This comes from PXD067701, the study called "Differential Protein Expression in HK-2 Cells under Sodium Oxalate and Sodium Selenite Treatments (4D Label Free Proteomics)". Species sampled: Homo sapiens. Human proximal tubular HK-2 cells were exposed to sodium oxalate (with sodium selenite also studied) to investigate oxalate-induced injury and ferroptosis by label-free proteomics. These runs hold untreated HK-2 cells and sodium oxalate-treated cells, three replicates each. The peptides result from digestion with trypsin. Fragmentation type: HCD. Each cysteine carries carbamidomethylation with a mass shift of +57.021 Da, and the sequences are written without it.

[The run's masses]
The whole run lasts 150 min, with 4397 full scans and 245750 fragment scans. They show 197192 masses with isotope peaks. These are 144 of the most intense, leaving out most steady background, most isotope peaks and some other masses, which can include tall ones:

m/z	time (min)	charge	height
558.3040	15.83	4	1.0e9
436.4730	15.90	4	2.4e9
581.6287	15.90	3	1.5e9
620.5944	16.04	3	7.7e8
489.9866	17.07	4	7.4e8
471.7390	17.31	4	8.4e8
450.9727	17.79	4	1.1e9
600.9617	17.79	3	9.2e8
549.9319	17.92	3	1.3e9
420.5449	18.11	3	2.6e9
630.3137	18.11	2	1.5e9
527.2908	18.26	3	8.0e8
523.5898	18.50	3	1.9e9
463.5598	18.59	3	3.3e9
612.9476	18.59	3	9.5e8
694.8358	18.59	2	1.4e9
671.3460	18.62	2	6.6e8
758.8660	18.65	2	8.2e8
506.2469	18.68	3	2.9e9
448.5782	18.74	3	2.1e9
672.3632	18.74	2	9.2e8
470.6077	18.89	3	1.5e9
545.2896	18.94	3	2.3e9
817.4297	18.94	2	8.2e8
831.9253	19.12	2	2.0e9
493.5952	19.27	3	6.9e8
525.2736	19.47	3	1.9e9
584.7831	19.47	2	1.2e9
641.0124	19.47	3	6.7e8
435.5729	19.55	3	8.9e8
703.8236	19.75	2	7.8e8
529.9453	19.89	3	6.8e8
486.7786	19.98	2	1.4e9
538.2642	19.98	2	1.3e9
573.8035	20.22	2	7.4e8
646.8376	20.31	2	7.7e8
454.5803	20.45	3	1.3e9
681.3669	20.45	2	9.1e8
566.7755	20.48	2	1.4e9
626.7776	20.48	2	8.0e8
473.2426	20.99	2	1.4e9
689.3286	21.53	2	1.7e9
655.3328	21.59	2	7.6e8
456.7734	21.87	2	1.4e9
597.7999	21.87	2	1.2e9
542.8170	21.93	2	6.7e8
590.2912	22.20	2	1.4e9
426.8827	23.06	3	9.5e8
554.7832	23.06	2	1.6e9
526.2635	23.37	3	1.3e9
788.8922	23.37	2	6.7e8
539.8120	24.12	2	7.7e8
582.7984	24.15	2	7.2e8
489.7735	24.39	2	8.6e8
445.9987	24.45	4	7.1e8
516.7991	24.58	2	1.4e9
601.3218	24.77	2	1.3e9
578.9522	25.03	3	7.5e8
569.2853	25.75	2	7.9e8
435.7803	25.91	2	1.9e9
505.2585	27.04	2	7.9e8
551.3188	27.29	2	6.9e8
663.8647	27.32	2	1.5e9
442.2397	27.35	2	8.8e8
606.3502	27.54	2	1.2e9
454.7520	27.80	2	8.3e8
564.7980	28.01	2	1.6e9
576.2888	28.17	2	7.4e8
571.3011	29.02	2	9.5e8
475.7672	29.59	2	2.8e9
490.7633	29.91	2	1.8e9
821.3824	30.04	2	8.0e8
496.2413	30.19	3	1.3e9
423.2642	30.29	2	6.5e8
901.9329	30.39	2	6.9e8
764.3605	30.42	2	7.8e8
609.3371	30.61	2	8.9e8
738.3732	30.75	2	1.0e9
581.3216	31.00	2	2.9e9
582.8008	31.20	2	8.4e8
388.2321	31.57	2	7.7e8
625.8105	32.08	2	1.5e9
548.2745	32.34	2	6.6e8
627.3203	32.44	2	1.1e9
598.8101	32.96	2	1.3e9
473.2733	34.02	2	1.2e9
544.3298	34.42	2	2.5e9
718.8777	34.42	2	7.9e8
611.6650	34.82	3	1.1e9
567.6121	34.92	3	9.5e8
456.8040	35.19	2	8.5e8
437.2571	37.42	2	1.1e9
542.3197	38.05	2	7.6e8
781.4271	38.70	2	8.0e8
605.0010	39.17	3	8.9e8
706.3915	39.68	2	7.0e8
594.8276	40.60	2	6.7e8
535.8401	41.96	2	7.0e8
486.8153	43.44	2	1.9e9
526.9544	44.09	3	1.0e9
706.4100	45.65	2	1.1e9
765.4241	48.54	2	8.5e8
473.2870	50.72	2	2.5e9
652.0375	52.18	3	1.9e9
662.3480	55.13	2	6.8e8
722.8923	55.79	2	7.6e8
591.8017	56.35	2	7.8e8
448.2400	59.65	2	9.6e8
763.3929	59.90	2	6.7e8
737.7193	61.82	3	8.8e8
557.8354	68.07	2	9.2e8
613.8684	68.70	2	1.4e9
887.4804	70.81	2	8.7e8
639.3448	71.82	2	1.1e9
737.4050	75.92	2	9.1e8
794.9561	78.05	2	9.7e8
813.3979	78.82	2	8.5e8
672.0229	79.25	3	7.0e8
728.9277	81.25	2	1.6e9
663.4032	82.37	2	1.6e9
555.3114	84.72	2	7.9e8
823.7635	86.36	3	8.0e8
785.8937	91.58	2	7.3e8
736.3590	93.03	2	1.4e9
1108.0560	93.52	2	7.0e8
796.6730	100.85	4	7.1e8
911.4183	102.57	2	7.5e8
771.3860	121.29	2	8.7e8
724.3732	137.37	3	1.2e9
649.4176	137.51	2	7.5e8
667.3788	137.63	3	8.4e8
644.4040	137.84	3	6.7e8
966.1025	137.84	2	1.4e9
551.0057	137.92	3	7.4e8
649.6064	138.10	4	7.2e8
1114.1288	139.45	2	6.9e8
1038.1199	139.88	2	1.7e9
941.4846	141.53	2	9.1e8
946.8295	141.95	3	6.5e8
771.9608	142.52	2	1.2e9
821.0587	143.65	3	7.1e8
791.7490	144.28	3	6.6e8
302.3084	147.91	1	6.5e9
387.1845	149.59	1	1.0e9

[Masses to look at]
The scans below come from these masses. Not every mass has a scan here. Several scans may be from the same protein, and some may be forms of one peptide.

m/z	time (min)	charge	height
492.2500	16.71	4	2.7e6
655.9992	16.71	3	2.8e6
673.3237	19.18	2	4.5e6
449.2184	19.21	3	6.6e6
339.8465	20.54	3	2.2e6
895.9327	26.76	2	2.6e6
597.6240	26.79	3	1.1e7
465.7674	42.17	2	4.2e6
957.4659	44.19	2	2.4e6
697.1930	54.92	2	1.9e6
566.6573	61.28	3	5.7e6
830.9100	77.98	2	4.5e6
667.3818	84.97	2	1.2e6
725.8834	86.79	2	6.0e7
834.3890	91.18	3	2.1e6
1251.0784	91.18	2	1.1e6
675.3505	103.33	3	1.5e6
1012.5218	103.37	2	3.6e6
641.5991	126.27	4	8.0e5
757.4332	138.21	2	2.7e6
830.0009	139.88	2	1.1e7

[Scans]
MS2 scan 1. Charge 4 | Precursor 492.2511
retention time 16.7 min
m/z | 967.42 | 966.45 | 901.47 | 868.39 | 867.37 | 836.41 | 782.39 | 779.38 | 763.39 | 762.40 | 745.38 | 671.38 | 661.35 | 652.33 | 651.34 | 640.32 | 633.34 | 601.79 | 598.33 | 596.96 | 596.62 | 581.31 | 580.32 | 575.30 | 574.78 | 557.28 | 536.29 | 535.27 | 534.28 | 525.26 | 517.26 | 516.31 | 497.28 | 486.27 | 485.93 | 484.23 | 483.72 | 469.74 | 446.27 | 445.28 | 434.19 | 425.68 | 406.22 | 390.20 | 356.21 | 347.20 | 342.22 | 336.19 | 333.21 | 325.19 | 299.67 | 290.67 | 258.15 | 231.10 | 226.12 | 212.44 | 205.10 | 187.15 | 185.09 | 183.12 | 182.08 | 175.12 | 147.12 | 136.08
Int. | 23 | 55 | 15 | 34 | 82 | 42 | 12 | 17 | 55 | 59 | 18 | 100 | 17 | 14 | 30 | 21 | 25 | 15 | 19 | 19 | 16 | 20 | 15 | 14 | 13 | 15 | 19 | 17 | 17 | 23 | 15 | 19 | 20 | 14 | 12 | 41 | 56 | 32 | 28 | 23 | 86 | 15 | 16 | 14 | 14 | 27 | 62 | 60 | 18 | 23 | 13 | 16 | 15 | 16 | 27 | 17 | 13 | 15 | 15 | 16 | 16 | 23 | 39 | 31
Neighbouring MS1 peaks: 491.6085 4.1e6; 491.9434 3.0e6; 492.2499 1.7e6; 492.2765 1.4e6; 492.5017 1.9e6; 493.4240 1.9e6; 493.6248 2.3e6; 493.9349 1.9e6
Ions assigned: 671.38 [y6], 434.19 [b8++], 867.37 [b8], 336.19 [y6++], 483.72 [b9++], 966.45 [b9], 147.12 [y1], 446.27 [y4], 347.20 [y3], 325.19 [internal PQV], 258.15 [y2-H2O], 425.68 [b8-NH3++], 901.47 [y8], 574.78 [b11-H2O++]
Best candidate: KGHEENGDVVTEPQVAEK, probability 90%
Source protein: ATP-binding cassette sub-family F member 2 (ABCF2, Q9UG63)

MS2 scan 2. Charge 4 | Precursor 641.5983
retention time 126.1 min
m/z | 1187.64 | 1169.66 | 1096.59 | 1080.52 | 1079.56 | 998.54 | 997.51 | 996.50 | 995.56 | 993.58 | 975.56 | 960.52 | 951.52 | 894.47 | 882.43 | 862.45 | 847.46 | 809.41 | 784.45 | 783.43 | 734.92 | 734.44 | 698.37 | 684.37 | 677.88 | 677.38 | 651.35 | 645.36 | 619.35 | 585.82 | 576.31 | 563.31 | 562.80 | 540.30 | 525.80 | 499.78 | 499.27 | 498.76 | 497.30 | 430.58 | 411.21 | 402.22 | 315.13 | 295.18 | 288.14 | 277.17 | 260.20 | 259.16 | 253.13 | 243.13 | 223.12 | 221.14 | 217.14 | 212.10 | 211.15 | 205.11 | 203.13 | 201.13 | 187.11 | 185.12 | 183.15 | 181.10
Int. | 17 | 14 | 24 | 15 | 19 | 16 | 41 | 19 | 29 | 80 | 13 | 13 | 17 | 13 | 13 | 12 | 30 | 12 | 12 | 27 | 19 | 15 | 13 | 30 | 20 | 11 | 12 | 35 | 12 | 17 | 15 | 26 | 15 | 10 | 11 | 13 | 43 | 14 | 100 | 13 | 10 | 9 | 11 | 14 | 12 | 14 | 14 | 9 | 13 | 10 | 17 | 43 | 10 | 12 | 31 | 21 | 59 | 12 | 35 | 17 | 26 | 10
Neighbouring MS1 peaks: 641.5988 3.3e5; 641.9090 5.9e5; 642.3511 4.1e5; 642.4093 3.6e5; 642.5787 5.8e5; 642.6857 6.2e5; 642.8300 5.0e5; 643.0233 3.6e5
Ions assigned: none
Best candidate: no reliable match

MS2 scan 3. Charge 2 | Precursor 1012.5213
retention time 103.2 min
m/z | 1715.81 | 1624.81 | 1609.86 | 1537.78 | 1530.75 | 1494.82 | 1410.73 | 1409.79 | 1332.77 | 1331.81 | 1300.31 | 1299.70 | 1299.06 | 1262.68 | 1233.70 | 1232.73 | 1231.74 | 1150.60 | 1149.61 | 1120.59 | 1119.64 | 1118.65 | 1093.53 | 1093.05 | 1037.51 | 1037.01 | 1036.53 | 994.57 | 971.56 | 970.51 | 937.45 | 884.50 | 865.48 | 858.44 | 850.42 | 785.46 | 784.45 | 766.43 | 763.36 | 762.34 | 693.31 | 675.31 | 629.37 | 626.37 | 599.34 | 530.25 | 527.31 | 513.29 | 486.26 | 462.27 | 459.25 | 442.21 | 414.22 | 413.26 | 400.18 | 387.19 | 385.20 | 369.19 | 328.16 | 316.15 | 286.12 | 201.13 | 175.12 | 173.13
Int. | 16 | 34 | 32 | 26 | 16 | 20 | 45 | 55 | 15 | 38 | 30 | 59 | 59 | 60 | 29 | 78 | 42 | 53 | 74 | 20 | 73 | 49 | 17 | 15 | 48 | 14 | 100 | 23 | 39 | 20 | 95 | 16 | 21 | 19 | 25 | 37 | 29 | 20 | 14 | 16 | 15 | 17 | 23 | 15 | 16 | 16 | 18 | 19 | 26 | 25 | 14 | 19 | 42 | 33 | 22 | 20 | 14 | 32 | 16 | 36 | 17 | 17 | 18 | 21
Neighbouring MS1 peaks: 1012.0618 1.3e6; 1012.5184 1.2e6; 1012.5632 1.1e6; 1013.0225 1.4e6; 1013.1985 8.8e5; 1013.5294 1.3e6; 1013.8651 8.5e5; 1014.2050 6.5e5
Ions assigned: 937.45 [y8], 1262.68 [y11], 1624.81 [y14], 1537.78 [y13], 850.42 [y7], 462.27 [y4], 400.18 [b4], 970.51 [b9-H2O], 175.12 [y1], 762.34 [b7], 763.36 [y6]
Best candidate: SPNTSQFLLVSSWDTSVR, probability 90%
Source protein: Mitotic checkpoint protein BUB3 (BUB3, O43684)

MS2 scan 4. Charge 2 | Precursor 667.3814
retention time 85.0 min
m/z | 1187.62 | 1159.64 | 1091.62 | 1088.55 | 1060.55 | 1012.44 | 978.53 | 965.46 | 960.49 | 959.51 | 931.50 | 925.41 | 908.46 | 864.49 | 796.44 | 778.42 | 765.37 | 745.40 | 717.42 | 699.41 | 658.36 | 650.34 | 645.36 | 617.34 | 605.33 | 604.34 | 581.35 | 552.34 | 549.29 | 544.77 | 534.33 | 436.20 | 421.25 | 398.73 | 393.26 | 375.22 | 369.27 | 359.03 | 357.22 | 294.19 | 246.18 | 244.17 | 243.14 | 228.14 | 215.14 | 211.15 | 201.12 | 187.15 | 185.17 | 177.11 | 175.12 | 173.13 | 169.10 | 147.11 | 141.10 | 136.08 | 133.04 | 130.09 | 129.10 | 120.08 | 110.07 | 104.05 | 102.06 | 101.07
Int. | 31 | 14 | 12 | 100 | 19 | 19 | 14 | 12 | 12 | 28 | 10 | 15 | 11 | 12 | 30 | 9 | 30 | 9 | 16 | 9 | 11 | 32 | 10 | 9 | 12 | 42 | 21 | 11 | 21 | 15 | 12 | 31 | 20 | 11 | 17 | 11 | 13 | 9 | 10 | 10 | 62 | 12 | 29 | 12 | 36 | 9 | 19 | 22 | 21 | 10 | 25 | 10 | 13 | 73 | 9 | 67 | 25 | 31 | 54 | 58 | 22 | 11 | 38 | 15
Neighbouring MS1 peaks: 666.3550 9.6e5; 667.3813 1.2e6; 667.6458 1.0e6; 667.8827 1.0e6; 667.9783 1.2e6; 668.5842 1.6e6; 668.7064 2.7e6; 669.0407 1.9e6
Ions assigned: 147.11 [y1], 120.08 [imm(F)], 129.10 [y1-H2O], 604.34 [y6], 102.06 [imm(E)], 215.14 [a2], 130.09 [y1-NH3], 1187.62 [b11], 243.14 [b2], 717.42 [y7], 978.53 [y9], 864.49 [y8], 1091.62 [y10], 658.36 [precursor-H2O++], 617.34 [b5], 699.41 [y7-H2O]
Best candidate: LELNFLPTTGTK, probability 99%
Source protein: 26S proteasome non-ATPase regulatory subunit 8 (PSMD8, P48556)

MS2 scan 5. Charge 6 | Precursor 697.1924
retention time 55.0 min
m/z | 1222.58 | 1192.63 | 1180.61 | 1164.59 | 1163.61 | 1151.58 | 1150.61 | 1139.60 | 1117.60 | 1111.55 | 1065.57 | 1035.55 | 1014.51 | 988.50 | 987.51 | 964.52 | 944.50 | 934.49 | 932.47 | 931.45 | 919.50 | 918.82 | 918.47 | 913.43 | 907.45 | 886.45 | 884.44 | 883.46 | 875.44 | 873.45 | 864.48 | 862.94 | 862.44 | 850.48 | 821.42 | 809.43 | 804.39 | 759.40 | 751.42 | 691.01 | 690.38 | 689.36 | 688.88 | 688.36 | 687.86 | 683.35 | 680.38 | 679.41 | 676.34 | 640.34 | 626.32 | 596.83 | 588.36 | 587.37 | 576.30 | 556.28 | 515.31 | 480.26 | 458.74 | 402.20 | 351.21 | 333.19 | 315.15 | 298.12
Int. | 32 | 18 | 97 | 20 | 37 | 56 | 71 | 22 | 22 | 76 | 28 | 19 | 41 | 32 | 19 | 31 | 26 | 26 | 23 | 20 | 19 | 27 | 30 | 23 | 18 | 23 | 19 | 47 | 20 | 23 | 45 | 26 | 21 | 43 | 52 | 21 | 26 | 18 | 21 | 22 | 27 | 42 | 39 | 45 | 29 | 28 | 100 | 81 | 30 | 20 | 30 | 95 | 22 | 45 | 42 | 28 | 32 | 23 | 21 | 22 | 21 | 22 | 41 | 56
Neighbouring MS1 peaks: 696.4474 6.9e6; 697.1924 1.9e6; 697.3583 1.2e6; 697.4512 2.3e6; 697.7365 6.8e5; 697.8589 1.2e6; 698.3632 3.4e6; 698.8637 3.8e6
Ions assigned: 1150.61 [y10], 298.12 [b2-NH3], 315.15 [b2], 1222.58 [b11-NH3], 862.94 [y15++ isotope], 1117.60 [y19++], 862.44 [y15++]
Best candidate: WQPTASEPVKDADPHFHHFLLSQTEKPAVCYQAITK isolated at M+1, probability 50%; or WQPTASEPVKDADPHFHHFLLSQTEKPAVCYQ(deam)AITK, probability 10%
Source protein: Cytokine-like nuclear factor N-PAC (GLYR1, Q49A26), if the peptide is right

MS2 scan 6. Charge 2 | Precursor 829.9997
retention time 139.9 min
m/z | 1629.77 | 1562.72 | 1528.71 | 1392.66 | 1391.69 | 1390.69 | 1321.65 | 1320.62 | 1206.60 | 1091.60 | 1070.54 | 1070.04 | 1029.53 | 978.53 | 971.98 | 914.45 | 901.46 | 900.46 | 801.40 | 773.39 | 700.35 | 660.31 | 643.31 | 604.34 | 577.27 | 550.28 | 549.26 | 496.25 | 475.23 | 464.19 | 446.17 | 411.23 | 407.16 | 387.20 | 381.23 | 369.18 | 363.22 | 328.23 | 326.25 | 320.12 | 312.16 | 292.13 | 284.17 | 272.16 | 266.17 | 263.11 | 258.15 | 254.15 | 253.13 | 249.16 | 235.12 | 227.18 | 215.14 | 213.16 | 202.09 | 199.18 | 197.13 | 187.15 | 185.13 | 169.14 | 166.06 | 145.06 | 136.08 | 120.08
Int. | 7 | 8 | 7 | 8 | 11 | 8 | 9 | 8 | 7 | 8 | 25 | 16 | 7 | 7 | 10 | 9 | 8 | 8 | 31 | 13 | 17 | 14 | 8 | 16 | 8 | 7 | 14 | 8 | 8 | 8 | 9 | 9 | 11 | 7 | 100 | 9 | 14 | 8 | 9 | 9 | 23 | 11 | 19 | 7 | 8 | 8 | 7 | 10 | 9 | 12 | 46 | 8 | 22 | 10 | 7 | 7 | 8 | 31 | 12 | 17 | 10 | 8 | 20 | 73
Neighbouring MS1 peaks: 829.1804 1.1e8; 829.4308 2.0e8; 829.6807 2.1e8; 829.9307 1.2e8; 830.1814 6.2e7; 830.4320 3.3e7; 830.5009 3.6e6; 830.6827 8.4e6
Ions assigned: 120.08 [imm(F)], 604.34 [y6], 213.16 [b2], 326.25 [b3], 1091.60 [y10], 978.53 [y9]
Best candidate: LVLLELNFLPTTGTK, probability 90%
Source protein: 26S proteasome non-ATPase regulatory subunit 8 (PSMD8, P48556)

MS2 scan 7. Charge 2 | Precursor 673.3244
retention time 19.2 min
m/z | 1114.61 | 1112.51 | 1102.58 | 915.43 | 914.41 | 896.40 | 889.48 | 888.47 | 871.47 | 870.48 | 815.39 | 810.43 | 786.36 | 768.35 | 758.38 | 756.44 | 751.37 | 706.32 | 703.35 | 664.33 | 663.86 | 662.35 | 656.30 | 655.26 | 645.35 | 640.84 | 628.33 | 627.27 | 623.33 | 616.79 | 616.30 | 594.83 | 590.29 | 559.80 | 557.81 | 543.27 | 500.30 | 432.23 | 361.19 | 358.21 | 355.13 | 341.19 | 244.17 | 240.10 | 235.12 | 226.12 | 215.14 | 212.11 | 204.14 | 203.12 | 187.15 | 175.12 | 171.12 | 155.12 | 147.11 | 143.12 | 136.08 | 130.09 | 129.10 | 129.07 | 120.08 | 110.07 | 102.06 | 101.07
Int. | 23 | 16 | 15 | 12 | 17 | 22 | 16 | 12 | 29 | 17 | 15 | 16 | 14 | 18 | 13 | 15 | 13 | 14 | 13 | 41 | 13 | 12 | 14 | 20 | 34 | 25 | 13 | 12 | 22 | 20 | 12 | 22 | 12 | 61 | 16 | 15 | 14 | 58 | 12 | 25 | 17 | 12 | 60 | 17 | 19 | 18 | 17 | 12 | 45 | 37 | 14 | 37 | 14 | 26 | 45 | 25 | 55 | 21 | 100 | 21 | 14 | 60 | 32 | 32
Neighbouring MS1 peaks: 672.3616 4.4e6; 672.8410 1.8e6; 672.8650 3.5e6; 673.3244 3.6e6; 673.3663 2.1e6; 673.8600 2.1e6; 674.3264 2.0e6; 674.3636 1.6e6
Ions assigned: 129.10 [y1-H2O], 110.07 [imm(H)], 432.23 [y4], 136.08 [imm(Y)], 147.11 [y1], 204.14 [y2], 102.06 [a1], 101.07 [imm(Q)], 896.40 [b7-H2O], 130.09 [y1-NH3], 655.26 [b5-H2O], 768.35 [b6-H2O], 355.13 [b3-H2O], 914.41 [b7], 240.10 [b2-H2O], 810.43 [y7], 543.27 [y5-NH3], 786.36 [b6]
Best candidate: EQDYHLQPMGK, probability 80%
Source protein: Anoctamin-6 (ANO6, Q4KMQ2), if the peptide is right

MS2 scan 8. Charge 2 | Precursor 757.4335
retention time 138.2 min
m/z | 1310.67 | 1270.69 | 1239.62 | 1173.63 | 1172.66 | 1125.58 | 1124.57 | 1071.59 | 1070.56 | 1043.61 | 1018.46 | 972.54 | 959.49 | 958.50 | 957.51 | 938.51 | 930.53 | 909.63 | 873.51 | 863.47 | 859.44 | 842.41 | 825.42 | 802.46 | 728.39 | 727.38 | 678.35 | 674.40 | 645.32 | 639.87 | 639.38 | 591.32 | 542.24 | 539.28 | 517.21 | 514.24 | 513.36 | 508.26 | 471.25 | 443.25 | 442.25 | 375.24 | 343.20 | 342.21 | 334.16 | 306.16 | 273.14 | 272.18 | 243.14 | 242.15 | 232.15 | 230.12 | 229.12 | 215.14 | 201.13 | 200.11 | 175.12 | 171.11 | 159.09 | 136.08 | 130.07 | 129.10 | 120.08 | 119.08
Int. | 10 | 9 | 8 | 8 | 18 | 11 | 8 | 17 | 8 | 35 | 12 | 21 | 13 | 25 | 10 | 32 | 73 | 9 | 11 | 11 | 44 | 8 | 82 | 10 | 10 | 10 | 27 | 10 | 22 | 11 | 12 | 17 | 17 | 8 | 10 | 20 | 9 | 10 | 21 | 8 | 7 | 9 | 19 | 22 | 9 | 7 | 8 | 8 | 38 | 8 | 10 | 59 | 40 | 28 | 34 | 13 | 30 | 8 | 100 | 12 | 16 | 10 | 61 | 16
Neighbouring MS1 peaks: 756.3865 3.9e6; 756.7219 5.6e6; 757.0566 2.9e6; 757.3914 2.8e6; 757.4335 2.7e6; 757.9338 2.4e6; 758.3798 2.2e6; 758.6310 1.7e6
Ions assigned: 159.09 [imm(W)], 930.53 [y8], 229.12 [b2], 1043.61 [y9], 201.13 [a2], 175.12 [y1], 342.21 [b3], 471.25 [b4], 1172.66 [y10], 873.51 [y7], 802.46 [y6], 674.40 [y5], 242.15 [internal IGA]
Best candidate: DILEIGAQWSILR, probability 99%
Source protein: 26S proteasome non-ATPase regulatory subunit 8 (PSMD8, P48556)
Apparently also in the isolation window: TQIVDCAAVANWIFSSELSR, 3+, precursor 756.39. Ions: 230.12 [b2], 343.20 [b3], 375.24 [y3], 591.32 [y5], 678.35 [y6], 825.42 [y7], 938.51 [y8]

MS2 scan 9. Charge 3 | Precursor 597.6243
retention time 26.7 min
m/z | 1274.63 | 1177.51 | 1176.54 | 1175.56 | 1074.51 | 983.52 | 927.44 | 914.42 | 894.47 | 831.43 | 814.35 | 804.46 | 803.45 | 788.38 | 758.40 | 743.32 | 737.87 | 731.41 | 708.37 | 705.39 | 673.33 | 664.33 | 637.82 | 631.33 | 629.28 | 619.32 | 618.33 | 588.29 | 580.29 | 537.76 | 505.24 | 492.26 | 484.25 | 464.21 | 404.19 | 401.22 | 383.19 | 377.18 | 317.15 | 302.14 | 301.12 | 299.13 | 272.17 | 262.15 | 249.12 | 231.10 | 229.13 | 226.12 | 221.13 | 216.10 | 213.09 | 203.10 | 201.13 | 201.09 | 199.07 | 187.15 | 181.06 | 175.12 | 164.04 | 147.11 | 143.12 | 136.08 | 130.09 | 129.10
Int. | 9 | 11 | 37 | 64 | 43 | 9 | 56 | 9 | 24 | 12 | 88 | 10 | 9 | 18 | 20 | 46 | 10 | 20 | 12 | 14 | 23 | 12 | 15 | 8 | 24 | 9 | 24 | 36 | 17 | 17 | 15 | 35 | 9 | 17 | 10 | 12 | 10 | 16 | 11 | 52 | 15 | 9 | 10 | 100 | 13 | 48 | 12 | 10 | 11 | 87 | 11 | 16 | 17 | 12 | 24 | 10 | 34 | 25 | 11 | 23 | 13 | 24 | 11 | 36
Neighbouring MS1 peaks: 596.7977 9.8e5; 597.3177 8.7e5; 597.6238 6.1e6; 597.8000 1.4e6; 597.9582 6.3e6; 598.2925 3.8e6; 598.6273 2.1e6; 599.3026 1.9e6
Ions assigned: 262.15 [y2], 814.35 [y7], 216.10 [b2], 1175.56 [y10], 927.44 [y8], 302.14 [internal TEA], 231.10 [internal TE], 743.32 [y6], 1074.51 [y9], 588.29 [y10++], 175.12 [y1], 629.28 [y5], 199.07 [b2-NH3], 673.33 [y12++], 788.38 [y14++], 201.13 [internal VT], 537.76 [y9++], 377.18 [y3], 203.10 [internal TE-CO], 637.82 [y11++], 201.09 [internal EA], 664.33 [y12-H2O++], 213.09 [internal TE-H2O], 317.15 [b3], 737.87 [y13++], 1274.63 [y11], 299.13 [b3-H2O]
Best candidate: SQTEAVTFLANHDDSR, probability 99%
Source protein: Polymerase delta-interacting protein 2 (POLDIP2, Q9Y2S7)

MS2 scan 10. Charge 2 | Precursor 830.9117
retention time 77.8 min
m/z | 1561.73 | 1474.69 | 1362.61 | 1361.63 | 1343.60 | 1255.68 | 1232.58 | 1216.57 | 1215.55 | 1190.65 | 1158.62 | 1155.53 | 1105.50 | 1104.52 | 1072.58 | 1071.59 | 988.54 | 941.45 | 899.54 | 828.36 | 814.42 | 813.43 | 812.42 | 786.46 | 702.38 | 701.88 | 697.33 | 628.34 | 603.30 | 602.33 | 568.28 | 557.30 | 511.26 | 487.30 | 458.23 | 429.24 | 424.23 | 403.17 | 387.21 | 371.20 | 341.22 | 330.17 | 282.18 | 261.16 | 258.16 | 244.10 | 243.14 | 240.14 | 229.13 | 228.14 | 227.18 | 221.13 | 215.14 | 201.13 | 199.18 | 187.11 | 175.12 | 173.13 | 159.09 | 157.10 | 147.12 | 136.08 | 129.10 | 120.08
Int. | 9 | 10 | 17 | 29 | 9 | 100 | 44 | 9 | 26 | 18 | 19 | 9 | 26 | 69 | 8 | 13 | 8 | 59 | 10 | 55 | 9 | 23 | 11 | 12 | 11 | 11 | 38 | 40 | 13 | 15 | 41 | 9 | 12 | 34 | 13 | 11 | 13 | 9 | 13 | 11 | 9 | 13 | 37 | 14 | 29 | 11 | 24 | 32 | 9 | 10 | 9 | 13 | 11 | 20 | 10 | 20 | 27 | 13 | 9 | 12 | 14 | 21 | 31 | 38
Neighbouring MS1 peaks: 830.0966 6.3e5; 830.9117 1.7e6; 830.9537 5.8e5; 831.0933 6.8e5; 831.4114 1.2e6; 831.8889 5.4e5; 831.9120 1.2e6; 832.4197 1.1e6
Ions assigned: 1104.52 [y9], 941.45 [y8], 828.36 [y7], 1232.58 [y10], 568.28 [y5], 697.33 [y6], 282.18 [b3-H2O], 129.10 [y1-H2O], 1361.63 [y11], 1215.55 [y10-NH3], 136.08 [imm(Y)], 187.11 [b2], 147.12 [y1], 261.16 [y2], 458.23 [internal SLEQ], 424.23 [y3], 330.17 [internal SLE], 511.26 [y4], 429.24 [b4], 371.20 [internal LEQ], 1474.69 [y12], 1561.73 [y13], 1343.60 [y11-H2O], 557.30 [b5]
Best candidate: VSLEQYLMEGSYNK, probability 99%
Source protein: 26S proteasome non-ATPase regulatory subunit 8 (PSMD8, P48556)

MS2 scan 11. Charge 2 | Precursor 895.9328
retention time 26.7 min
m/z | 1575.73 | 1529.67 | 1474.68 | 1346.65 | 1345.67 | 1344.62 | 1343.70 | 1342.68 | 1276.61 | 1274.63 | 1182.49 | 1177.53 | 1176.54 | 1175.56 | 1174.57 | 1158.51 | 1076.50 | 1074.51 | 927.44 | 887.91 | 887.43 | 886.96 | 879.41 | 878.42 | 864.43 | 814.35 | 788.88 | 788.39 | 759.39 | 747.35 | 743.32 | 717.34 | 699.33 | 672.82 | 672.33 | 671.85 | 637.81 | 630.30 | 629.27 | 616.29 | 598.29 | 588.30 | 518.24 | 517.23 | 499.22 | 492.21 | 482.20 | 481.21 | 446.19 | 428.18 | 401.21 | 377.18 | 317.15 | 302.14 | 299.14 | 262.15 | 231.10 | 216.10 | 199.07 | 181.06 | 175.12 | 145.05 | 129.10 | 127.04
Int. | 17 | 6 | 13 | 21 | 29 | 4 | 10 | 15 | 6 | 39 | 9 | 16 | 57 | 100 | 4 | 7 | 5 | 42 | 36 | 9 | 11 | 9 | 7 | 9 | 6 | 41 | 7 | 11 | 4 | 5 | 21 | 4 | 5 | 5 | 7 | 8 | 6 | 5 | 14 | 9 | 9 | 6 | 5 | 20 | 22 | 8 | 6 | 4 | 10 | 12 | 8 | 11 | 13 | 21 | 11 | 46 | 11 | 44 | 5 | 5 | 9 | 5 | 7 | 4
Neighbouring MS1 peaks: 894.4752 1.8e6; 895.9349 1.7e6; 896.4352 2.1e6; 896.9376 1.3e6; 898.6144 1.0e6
The same neutral mass as scan 9, at another charge and at about the same time. Recurring here: scan 9's y6, y7, y8, y9, y10, y11, y11++ and y14++.
Ions assigned: 1175.56 [y10], 262.15 [y2], 216.10 [b2], 1074.51 [y9], 814.35 [y7], 1274.63 [y11], 927.44 [y8], 1345.67 [y12], 499.22 [b5-H2O], 302.14 [internal TEA], 743.32 [y6], 517.23 [b5], 1575.73 [y14], 629.27 [y5], 317.15 [b3], 1474.68 [y13], 428.18 [b4-H2O], 788.39 [y14++], 299.14 [b3-H2O], 377.18 [y3], 231.10 [internal TE], 446.19 [b4], 175.12 [y1], 598.29 [b6-H2O], 616.29 [b6], 492.21 [y4], 401.21 [internal TEAV], 1158.51 [y10-NH3], 1529.67 [b14], 637.81 [y11++], 864.43 [b8], 699.33 [b7-H2O], 199.07 [b2-NH3], 717.34 [b7]
Best candidate: SQTEAVTFLANHDDSR, probability 99%
Source protein: Polymerase delta-interacting protein 2 (POLDIP2, Q9Y2S7)

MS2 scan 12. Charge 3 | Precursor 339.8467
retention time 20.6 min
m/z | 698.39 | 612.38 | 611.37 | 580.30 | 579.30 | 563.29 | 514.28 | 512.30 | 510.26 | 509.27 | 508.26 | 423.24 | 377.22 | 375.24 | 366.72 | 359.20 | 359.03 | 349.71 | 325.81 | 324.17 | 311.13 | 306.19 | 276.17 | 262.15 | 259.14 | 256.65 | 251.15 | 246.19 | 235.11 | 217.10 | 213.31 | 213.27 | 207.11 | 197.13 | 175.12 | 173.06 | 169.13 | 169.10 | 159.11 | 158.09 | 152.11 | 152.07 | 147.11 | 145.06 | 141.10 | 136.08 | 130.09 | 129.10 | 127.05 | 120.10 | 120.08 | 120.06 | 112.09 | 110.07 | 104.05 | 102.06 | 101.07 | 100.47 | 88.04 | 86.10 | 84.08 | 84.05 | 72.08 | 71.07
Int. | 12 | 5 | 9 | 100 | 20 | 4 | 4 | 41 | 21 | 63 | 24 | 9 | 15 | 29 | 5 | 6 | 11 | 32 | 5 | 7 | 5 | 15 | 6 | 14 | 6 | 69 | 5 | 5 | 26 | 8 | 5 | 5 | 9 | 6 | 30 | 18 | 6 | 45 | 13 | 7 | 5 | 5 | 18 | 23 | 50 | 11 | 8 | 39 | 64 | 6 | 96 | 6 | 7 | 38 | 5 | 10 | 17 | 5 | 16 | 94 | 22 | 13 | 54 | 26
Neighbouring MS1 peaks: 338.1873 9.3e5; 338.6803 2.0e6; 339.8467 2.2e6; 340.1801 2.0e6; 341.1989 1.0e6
Ions assigned: 120.08 [imm(F)], 86.10 [imm(L/I)], 256.65 [y4++], 509.27 [precursor++], 72.08 [imm(V)], 512.30 [y4], 110.07 [imm(H)], 349.71 [y6++], 175.12 [y1], 375.24 [y3], 235.11 [internal FS], 145.06 [a2], 173.06 [b2], 88.04 [imm(D)], 306.19 [y5++], 262.15 [y2], 698.39 [y6], 207.11 [internal FS-CO], 611.37 [y5], 423.24 [y7++], 112.09 [imm(R-NH3)], 158.09 [y1-NH3]
Best candidate: GDFSVHISR, probability 99%
Source protein: Nucleoside diphosphate kinase, mitochondrial (NME4, O00746)

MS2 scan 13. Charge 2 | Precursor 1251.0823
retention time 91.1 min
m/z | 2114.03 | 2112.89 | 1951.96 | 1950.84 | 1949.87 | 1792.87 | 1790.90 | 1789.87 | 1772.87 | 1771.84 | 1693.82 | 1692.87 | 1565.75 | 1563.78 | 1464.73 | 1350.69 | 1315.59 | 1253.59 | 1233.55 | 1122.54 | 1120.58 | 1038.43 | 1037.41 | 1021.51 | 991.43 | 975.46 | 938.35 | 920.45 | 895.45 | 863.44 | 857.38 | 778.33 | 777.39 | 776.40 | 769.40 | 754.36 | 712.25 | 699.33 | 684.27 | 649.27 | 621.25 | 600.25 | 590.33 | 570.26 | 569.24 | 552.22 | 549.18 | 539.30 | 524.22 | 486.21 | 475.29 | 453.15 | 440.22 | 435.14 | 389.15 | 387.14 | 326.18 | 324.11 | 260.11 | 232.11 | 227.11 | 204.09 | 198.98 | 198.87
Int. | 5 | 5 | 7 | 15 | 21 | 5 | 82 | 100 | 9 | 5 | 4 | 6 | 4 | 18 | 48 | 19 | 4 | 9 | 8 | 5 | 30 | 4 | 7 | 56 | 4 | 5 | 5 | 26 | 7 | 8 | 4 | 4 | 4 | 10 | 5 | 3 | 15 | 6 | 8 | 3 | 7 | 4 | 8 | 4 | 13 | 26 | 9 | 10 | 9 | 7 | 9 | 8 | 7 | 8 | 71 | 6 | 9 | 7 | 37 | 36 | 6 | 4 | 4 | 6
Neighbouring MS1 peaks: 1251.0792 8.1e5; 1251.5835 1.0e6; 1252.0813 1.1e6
Ions assigned: 1789.87 [y16], 389.15 [b3], 1021.51 [y9], 1464.73 [y13], 260.11 [b2], 232.11 [a2], 1120.58 [y10], 552.22 [b4], 920.45 [y8], 1350.69 [y12], 1563.78 [y14], 712.25 [b5], 776.40 [y6], 1772.87 [y16-NH3], 475.29 [y4], 524.22 [a4], 326.18 [internal PEV], 453.15 [internal EYC], 590.33 [y5], 863.44 [y7], 435.14 [internal EYC-H2O], 440.22 [internal PEVN], 486.21 [internal CPEV], 895.45 [y16++], 1037.41 [b8], 324.11 [internal YC], 227.11 [internal PE], 975.46 [y17++], 938.35 [b7]
Best candidate: CVEYCPEVNVMVTGSWDQTVK, probability 99%
Source protein: Mitotic checkpoint protein BUB3 (BUB3, O43684)

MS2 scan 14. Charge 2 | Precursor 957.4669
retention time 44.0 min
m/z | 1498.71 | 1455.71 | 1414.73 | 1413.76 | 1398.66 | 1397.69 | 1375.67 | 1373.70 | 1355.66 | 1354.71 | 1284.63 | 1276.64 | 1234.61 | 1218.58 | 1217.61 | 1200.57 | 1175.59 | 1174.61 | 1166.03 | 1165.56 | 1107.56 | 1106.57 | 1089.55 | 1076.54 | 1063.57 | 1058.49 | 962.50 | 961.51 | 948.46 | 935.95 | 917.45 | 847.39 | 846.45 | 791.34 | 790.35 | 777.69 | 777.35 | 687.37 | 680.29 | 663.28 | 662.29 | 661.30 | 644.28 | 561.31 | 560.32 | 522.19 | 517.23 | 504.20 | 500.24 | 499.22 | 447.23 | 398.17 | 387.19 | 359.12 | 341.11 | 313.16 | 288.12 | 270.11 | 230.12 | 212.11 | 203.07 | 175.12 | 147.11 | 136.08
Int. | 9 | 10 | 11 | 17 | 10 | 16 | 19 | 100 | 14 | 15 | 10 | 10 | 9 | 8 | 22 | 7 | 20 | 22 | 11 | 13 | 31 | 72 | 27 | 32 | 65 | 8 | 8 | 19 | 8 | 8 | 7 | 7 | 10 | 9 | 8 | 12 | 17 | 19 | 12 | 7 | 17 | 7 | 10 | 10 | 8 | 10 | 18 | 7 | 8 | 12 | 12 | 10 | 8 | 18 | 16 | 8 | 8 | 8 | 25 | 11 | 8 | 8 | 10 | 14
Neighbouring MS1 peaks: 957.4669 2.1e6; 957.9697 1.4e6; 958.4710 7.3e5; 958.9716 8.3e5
Ions assigned: 1106.57 [y8], 1089.55 [y8-NH3], 1217.61 [y9-NH3], 517.23 [b5], 662.29 [b6-H2O], 1397.69 [y10], 136.08 [imm(Y)], 499.22 [b5-H2O], 680.29 [b6], 561.31 [y4], 147.11 [y1], 846.45 [y6], 398.17 [b4-H2O], 1498.71 [y11], 1234.61 [y9], 270.11 [b3-H2O], 288.12 [b3], 948.46 [precursor-H2O++], 661.30 [internal PYNK(carb)D]
Best candidate: ADTQTYQPYNK(carb)DWIK, probability 90%
Source protein: Enhancer of rudimentary homolog (ERH, P84090)

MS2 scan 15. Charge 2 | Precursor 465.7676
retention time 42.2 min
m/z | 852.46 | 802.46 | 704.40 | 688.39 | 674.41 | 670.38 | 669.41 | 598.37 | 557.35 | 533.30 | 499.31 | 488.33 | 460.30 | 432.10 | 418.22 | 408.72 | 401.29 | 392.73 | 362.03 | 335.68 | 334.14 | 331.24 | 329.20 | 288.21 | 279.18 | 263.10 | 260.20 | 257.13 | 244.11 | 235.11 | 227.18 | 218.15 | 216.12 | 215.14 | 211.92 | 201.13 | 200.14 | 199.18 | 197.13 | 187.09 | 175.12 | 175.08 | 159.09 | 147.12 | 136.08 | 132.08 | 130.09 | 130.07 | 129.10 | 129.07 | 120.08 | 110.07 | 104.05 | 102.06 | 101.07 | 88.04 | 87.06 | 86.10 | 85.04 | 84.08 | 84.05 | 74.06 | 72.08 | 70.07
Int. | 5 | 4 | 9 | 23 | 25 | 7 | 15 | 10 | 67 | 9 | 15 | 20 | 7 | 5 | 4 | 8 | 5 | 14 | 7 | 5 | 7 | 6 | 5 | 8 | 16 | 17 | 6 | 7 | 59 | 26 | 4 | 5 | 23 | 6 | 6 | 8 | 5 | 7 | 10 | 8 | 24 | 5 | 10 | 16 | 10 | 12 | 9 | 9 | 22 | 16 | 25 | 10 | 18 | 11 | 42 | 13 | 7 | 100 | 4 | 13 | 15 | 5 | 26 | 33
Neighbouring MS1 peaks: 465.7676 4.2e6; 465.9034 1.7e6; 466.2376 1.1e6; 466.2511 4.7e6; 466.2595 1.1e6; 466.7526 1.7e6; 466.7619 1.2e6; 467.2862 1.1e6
Compared with scan 8, this peptide measures about 583.33 Da lighter. Recurring here: scan 8's y1, y5 and y6.
Ions assigned: 86.10 [imm(L/I)], 101.07 [a2], 674.41 [y5], 175.12 [y1], 488.33 [y4], 129.07 [b2], 84.05 [imm(Q-NH3)], 392.73 [y6-H2O++], 159.09 [imm(W)], 288.21 [y2], 257.13 [b3], 329.20 [y5-NH3++], 401.29 [y3], 802.46 [y6]
Best candidate: GAQWSILR, probability 99%
Source protein: 26S proteasome non-ATPase regulatory subunit 8 (PSMD8, P48556)

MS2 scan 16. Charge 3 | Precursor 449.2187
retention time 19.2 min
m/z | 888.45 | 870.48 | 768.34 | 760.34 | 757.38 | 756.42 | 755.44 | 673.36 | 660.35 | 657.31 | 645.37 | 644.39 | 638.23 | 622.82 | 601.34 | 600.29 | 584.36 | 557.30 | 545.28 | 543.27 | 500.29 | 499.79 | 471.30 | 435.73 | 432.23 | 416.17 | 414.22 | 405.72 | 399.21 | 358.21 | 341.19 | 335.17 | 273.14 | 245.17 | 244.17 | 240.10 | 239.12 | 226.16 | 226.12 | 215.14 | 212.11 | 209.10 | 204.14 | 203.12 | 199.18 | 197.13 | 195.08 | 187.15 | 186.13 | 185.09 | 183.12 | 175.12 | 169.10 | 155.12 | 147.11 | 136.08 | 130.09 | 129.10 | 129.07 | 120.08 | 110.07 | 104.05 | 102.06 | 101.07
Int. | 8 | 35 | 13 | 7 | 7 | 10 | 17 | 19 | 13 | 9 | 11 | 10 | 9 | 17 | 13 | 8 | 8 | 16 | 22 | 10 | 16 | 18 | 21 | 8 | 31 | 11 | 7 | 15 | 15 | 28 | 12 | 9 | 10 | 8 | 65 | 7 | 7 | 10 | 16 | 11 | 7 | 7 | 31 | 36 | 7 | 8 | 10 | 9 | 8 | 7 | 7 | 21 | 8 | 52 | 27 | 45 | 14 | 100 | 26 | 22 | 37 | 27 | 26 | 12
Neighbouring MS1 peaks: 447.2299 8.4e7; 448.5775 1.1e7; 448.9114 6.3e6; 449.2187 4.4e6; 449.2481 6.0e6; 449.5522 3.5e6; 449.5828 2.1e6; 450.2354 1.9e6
Ions assigned: 129.10 [y1-H2O], 136.08 [imm(Y)], 110.07 [imm(H)], 432.23 [y4], 204.14 [y2], 104.05 [imm(M)], 147.11 [y1], 102.06 [a1], 405.72 [y7++], 130.09 [y1-NH3], 768.34 [b6-H2O], 101.07 [imm(Q)], 543.27 [y5-NH3], 335.17 [y3], 600.29 [y10-NH3++], 186.13 [y2-H2O], 414.22 [y4-H2O], 240.10 [b2-H2O]
Best candidate: EQDYHLQPMGK, probability 99%
Source protein: Anoctamin-6 (ANO6, Q4KMQ2)

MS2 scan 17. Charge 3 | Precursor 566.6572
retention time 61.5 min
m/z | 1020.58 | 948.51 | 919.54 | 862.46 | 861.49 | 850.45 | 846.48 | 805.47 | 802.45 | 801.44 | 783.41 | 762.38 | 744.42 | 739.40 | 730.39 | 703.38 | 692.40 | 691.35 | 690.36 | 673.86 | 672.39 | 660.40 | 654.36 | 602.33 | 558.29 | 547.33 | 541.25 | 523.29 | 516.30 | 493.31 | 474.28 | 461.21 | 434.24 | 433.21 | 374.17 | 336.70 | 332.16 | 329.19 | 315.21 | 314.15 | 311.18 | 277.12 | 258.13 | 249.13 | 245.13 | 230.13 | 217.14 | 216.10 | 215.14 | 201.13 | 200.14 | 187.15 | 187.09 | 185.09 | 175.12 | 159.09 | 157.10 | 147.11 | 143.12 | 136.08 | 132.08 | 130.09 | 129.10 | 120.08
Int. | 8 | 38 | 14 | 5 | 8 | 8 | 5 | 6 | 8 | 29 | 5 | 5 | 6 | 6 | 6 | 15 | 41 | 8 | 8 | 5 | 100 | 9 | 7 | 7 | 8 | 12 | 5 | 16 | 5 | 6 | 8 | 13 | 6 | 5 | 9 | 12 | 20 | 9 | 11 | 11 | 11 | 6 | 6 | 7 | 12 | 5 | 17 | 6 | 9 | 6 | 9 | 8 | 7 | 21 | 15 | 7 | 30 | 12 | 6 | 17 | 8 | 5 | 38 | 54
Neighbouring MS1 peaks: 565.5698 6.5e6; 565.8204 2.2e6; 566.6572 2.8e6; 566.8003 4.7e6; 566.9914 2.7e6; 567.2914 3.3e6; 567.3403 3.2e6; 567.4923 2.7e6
Ions assigned: 175.12 [y1], 200.14 [b2], 690.36 [y7]
Best candidate: KAHITEKVTSNGSIGR, probability 60%; or HLQKFPTEGLSSVVR, probability 10%
Source protein: Isoform 3 of Putative lipid scramblase CLPTM1 (CLPTM1, O96005-4), if the peptide is right

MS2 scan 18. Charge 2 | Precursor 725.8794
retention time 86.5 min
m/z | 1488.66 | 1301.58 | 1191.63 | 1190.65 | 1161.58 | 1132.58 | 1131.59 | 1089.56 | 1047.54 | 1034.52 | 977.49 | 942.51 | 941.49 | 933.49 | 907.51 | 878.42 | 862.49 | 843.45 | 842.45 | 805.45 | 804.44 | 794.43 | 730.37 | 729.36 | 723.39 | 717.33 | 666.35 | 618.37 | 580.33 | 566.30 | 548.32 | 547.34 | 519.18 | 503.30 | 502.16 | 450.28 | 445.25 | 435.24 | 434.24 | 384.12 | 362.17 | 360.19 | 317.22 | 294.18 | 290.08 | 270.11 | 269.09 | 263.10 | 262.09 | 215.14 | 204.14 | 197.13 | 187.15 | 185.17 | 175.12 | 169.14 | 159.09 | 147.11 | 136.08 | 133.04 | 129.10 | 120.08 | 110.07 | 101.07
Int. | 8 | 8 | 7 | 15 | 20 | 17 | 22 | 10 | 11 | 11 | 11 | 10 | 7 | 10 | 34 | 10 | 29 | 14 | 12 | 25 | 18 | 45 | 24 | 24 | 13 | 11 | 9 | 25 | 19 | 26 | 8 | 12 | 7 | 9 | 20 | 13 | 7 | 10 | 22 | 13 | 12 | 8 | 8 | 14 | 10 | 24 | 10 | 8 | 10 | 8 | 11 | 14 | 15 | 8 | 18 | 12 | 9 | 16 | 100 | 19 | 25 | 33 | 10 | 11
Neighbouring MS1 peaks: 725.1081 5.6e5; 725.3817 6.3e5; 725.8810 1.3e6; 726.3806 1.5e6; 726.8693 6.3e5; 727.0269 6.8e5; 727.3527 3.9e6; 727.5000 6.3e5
Ions assigned: 136.08 [imm(Y)], 862.49 [y7], 566.30 [y10++], 129.10 [a2], 270.11 [internal PGD], 1131.59 [y10], 147.11 [y1], 1034.52 [y9], 204.14 [y2], 666.35 [y5], 159.09 [imm(W)], 503.30 [y4], 317.22 [y3]
Best candidate: VGYPGDPVYWLGK, probability 99%
Source protein: Anoctamin-6 (ANO6, Q4KMQ2)

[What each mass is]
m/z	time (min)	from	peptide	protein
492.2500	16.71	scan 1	KGHEENGDVVTEPQVAEK	ABCF2
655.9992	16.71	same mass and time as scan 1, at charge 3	KGHEENGDVVTEPQVAEK	ABCF2
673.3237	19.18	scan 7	EQDYHLQPMGK (uncertain)	ANO6, if the peptide is right
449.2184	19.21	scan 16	EQDYHLQPMGK	ANO6
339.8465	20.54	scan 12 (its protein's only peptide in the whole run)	GDFSVHISR	NME4 (rests on one peptide)
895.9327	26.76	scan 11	SQTEAVTFLANHDDSR	POLDIP2
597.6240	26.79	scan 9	SQTEAVTFLANHDDSR	POLDIP2
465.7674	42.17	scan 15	GAQWSILR	PSMD8
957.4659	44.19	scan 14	ADTQTYQPYNK(carb)DWIK	ERH
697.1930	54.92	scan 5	WQPTASEPVKDADPHFHHFLLSQTEKPAVCYQAITK isolated at M+1 (only a guess)	GLYR1, if the peptide is right
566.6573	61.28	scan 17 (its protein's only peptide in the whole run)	KAHITEKVTSNGSIGR (uncertain)	CLPTM1, if the peptide is right (rests on one peptide)
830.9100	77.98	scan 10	VSLEQYLMEGSYNK	PSMD8
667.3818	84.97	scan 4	LELNFLPTTGTK	PSMD8
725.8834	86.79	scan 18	VGYPGDPVYWLGK	ANO6
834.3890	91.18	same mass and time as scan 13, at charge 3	CVEYCPEVNVMVTGSWDQTVK	BUB3
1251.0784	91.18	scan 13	CVEYCPEVNVMVTGSWDQTVK	BUB3
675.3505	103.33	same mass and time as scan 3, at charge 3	SPNTSQFLLVSSWDTSVR	BUB3
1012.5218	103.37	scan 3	SPNTSQFLLVSSWDTSVR	BUB3
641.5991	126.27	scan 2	unassigned	-
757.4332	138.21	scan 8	DILEIGAQWSILR	PSMD8
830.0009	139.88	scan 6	LVLLELNFLPTTGTK	PSMD8

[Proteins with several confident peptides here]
- Scans 3 and 13: 2 peptides of Mitotic checkpoint protein BUB3 (BUB3, O43684). These scans cover residues 23-40 and 101-121 of its 328 residues.
- Scans 4, 6, 8, 10 and 15: 5 peptides of 26S proteasome non-ATPase regulatory subunit 8 (PSMD8, P48556). These scans cover residues 121-135, 146-158 and 230-243 of its 350 residues.
- Scans 16 and 18: 2 peptides of Anoctamin-6 (ANO6, Q4KMQ2). These scans cover residues 577-589 and 650-660 of its 910 residues. Scan 7 may belong here too.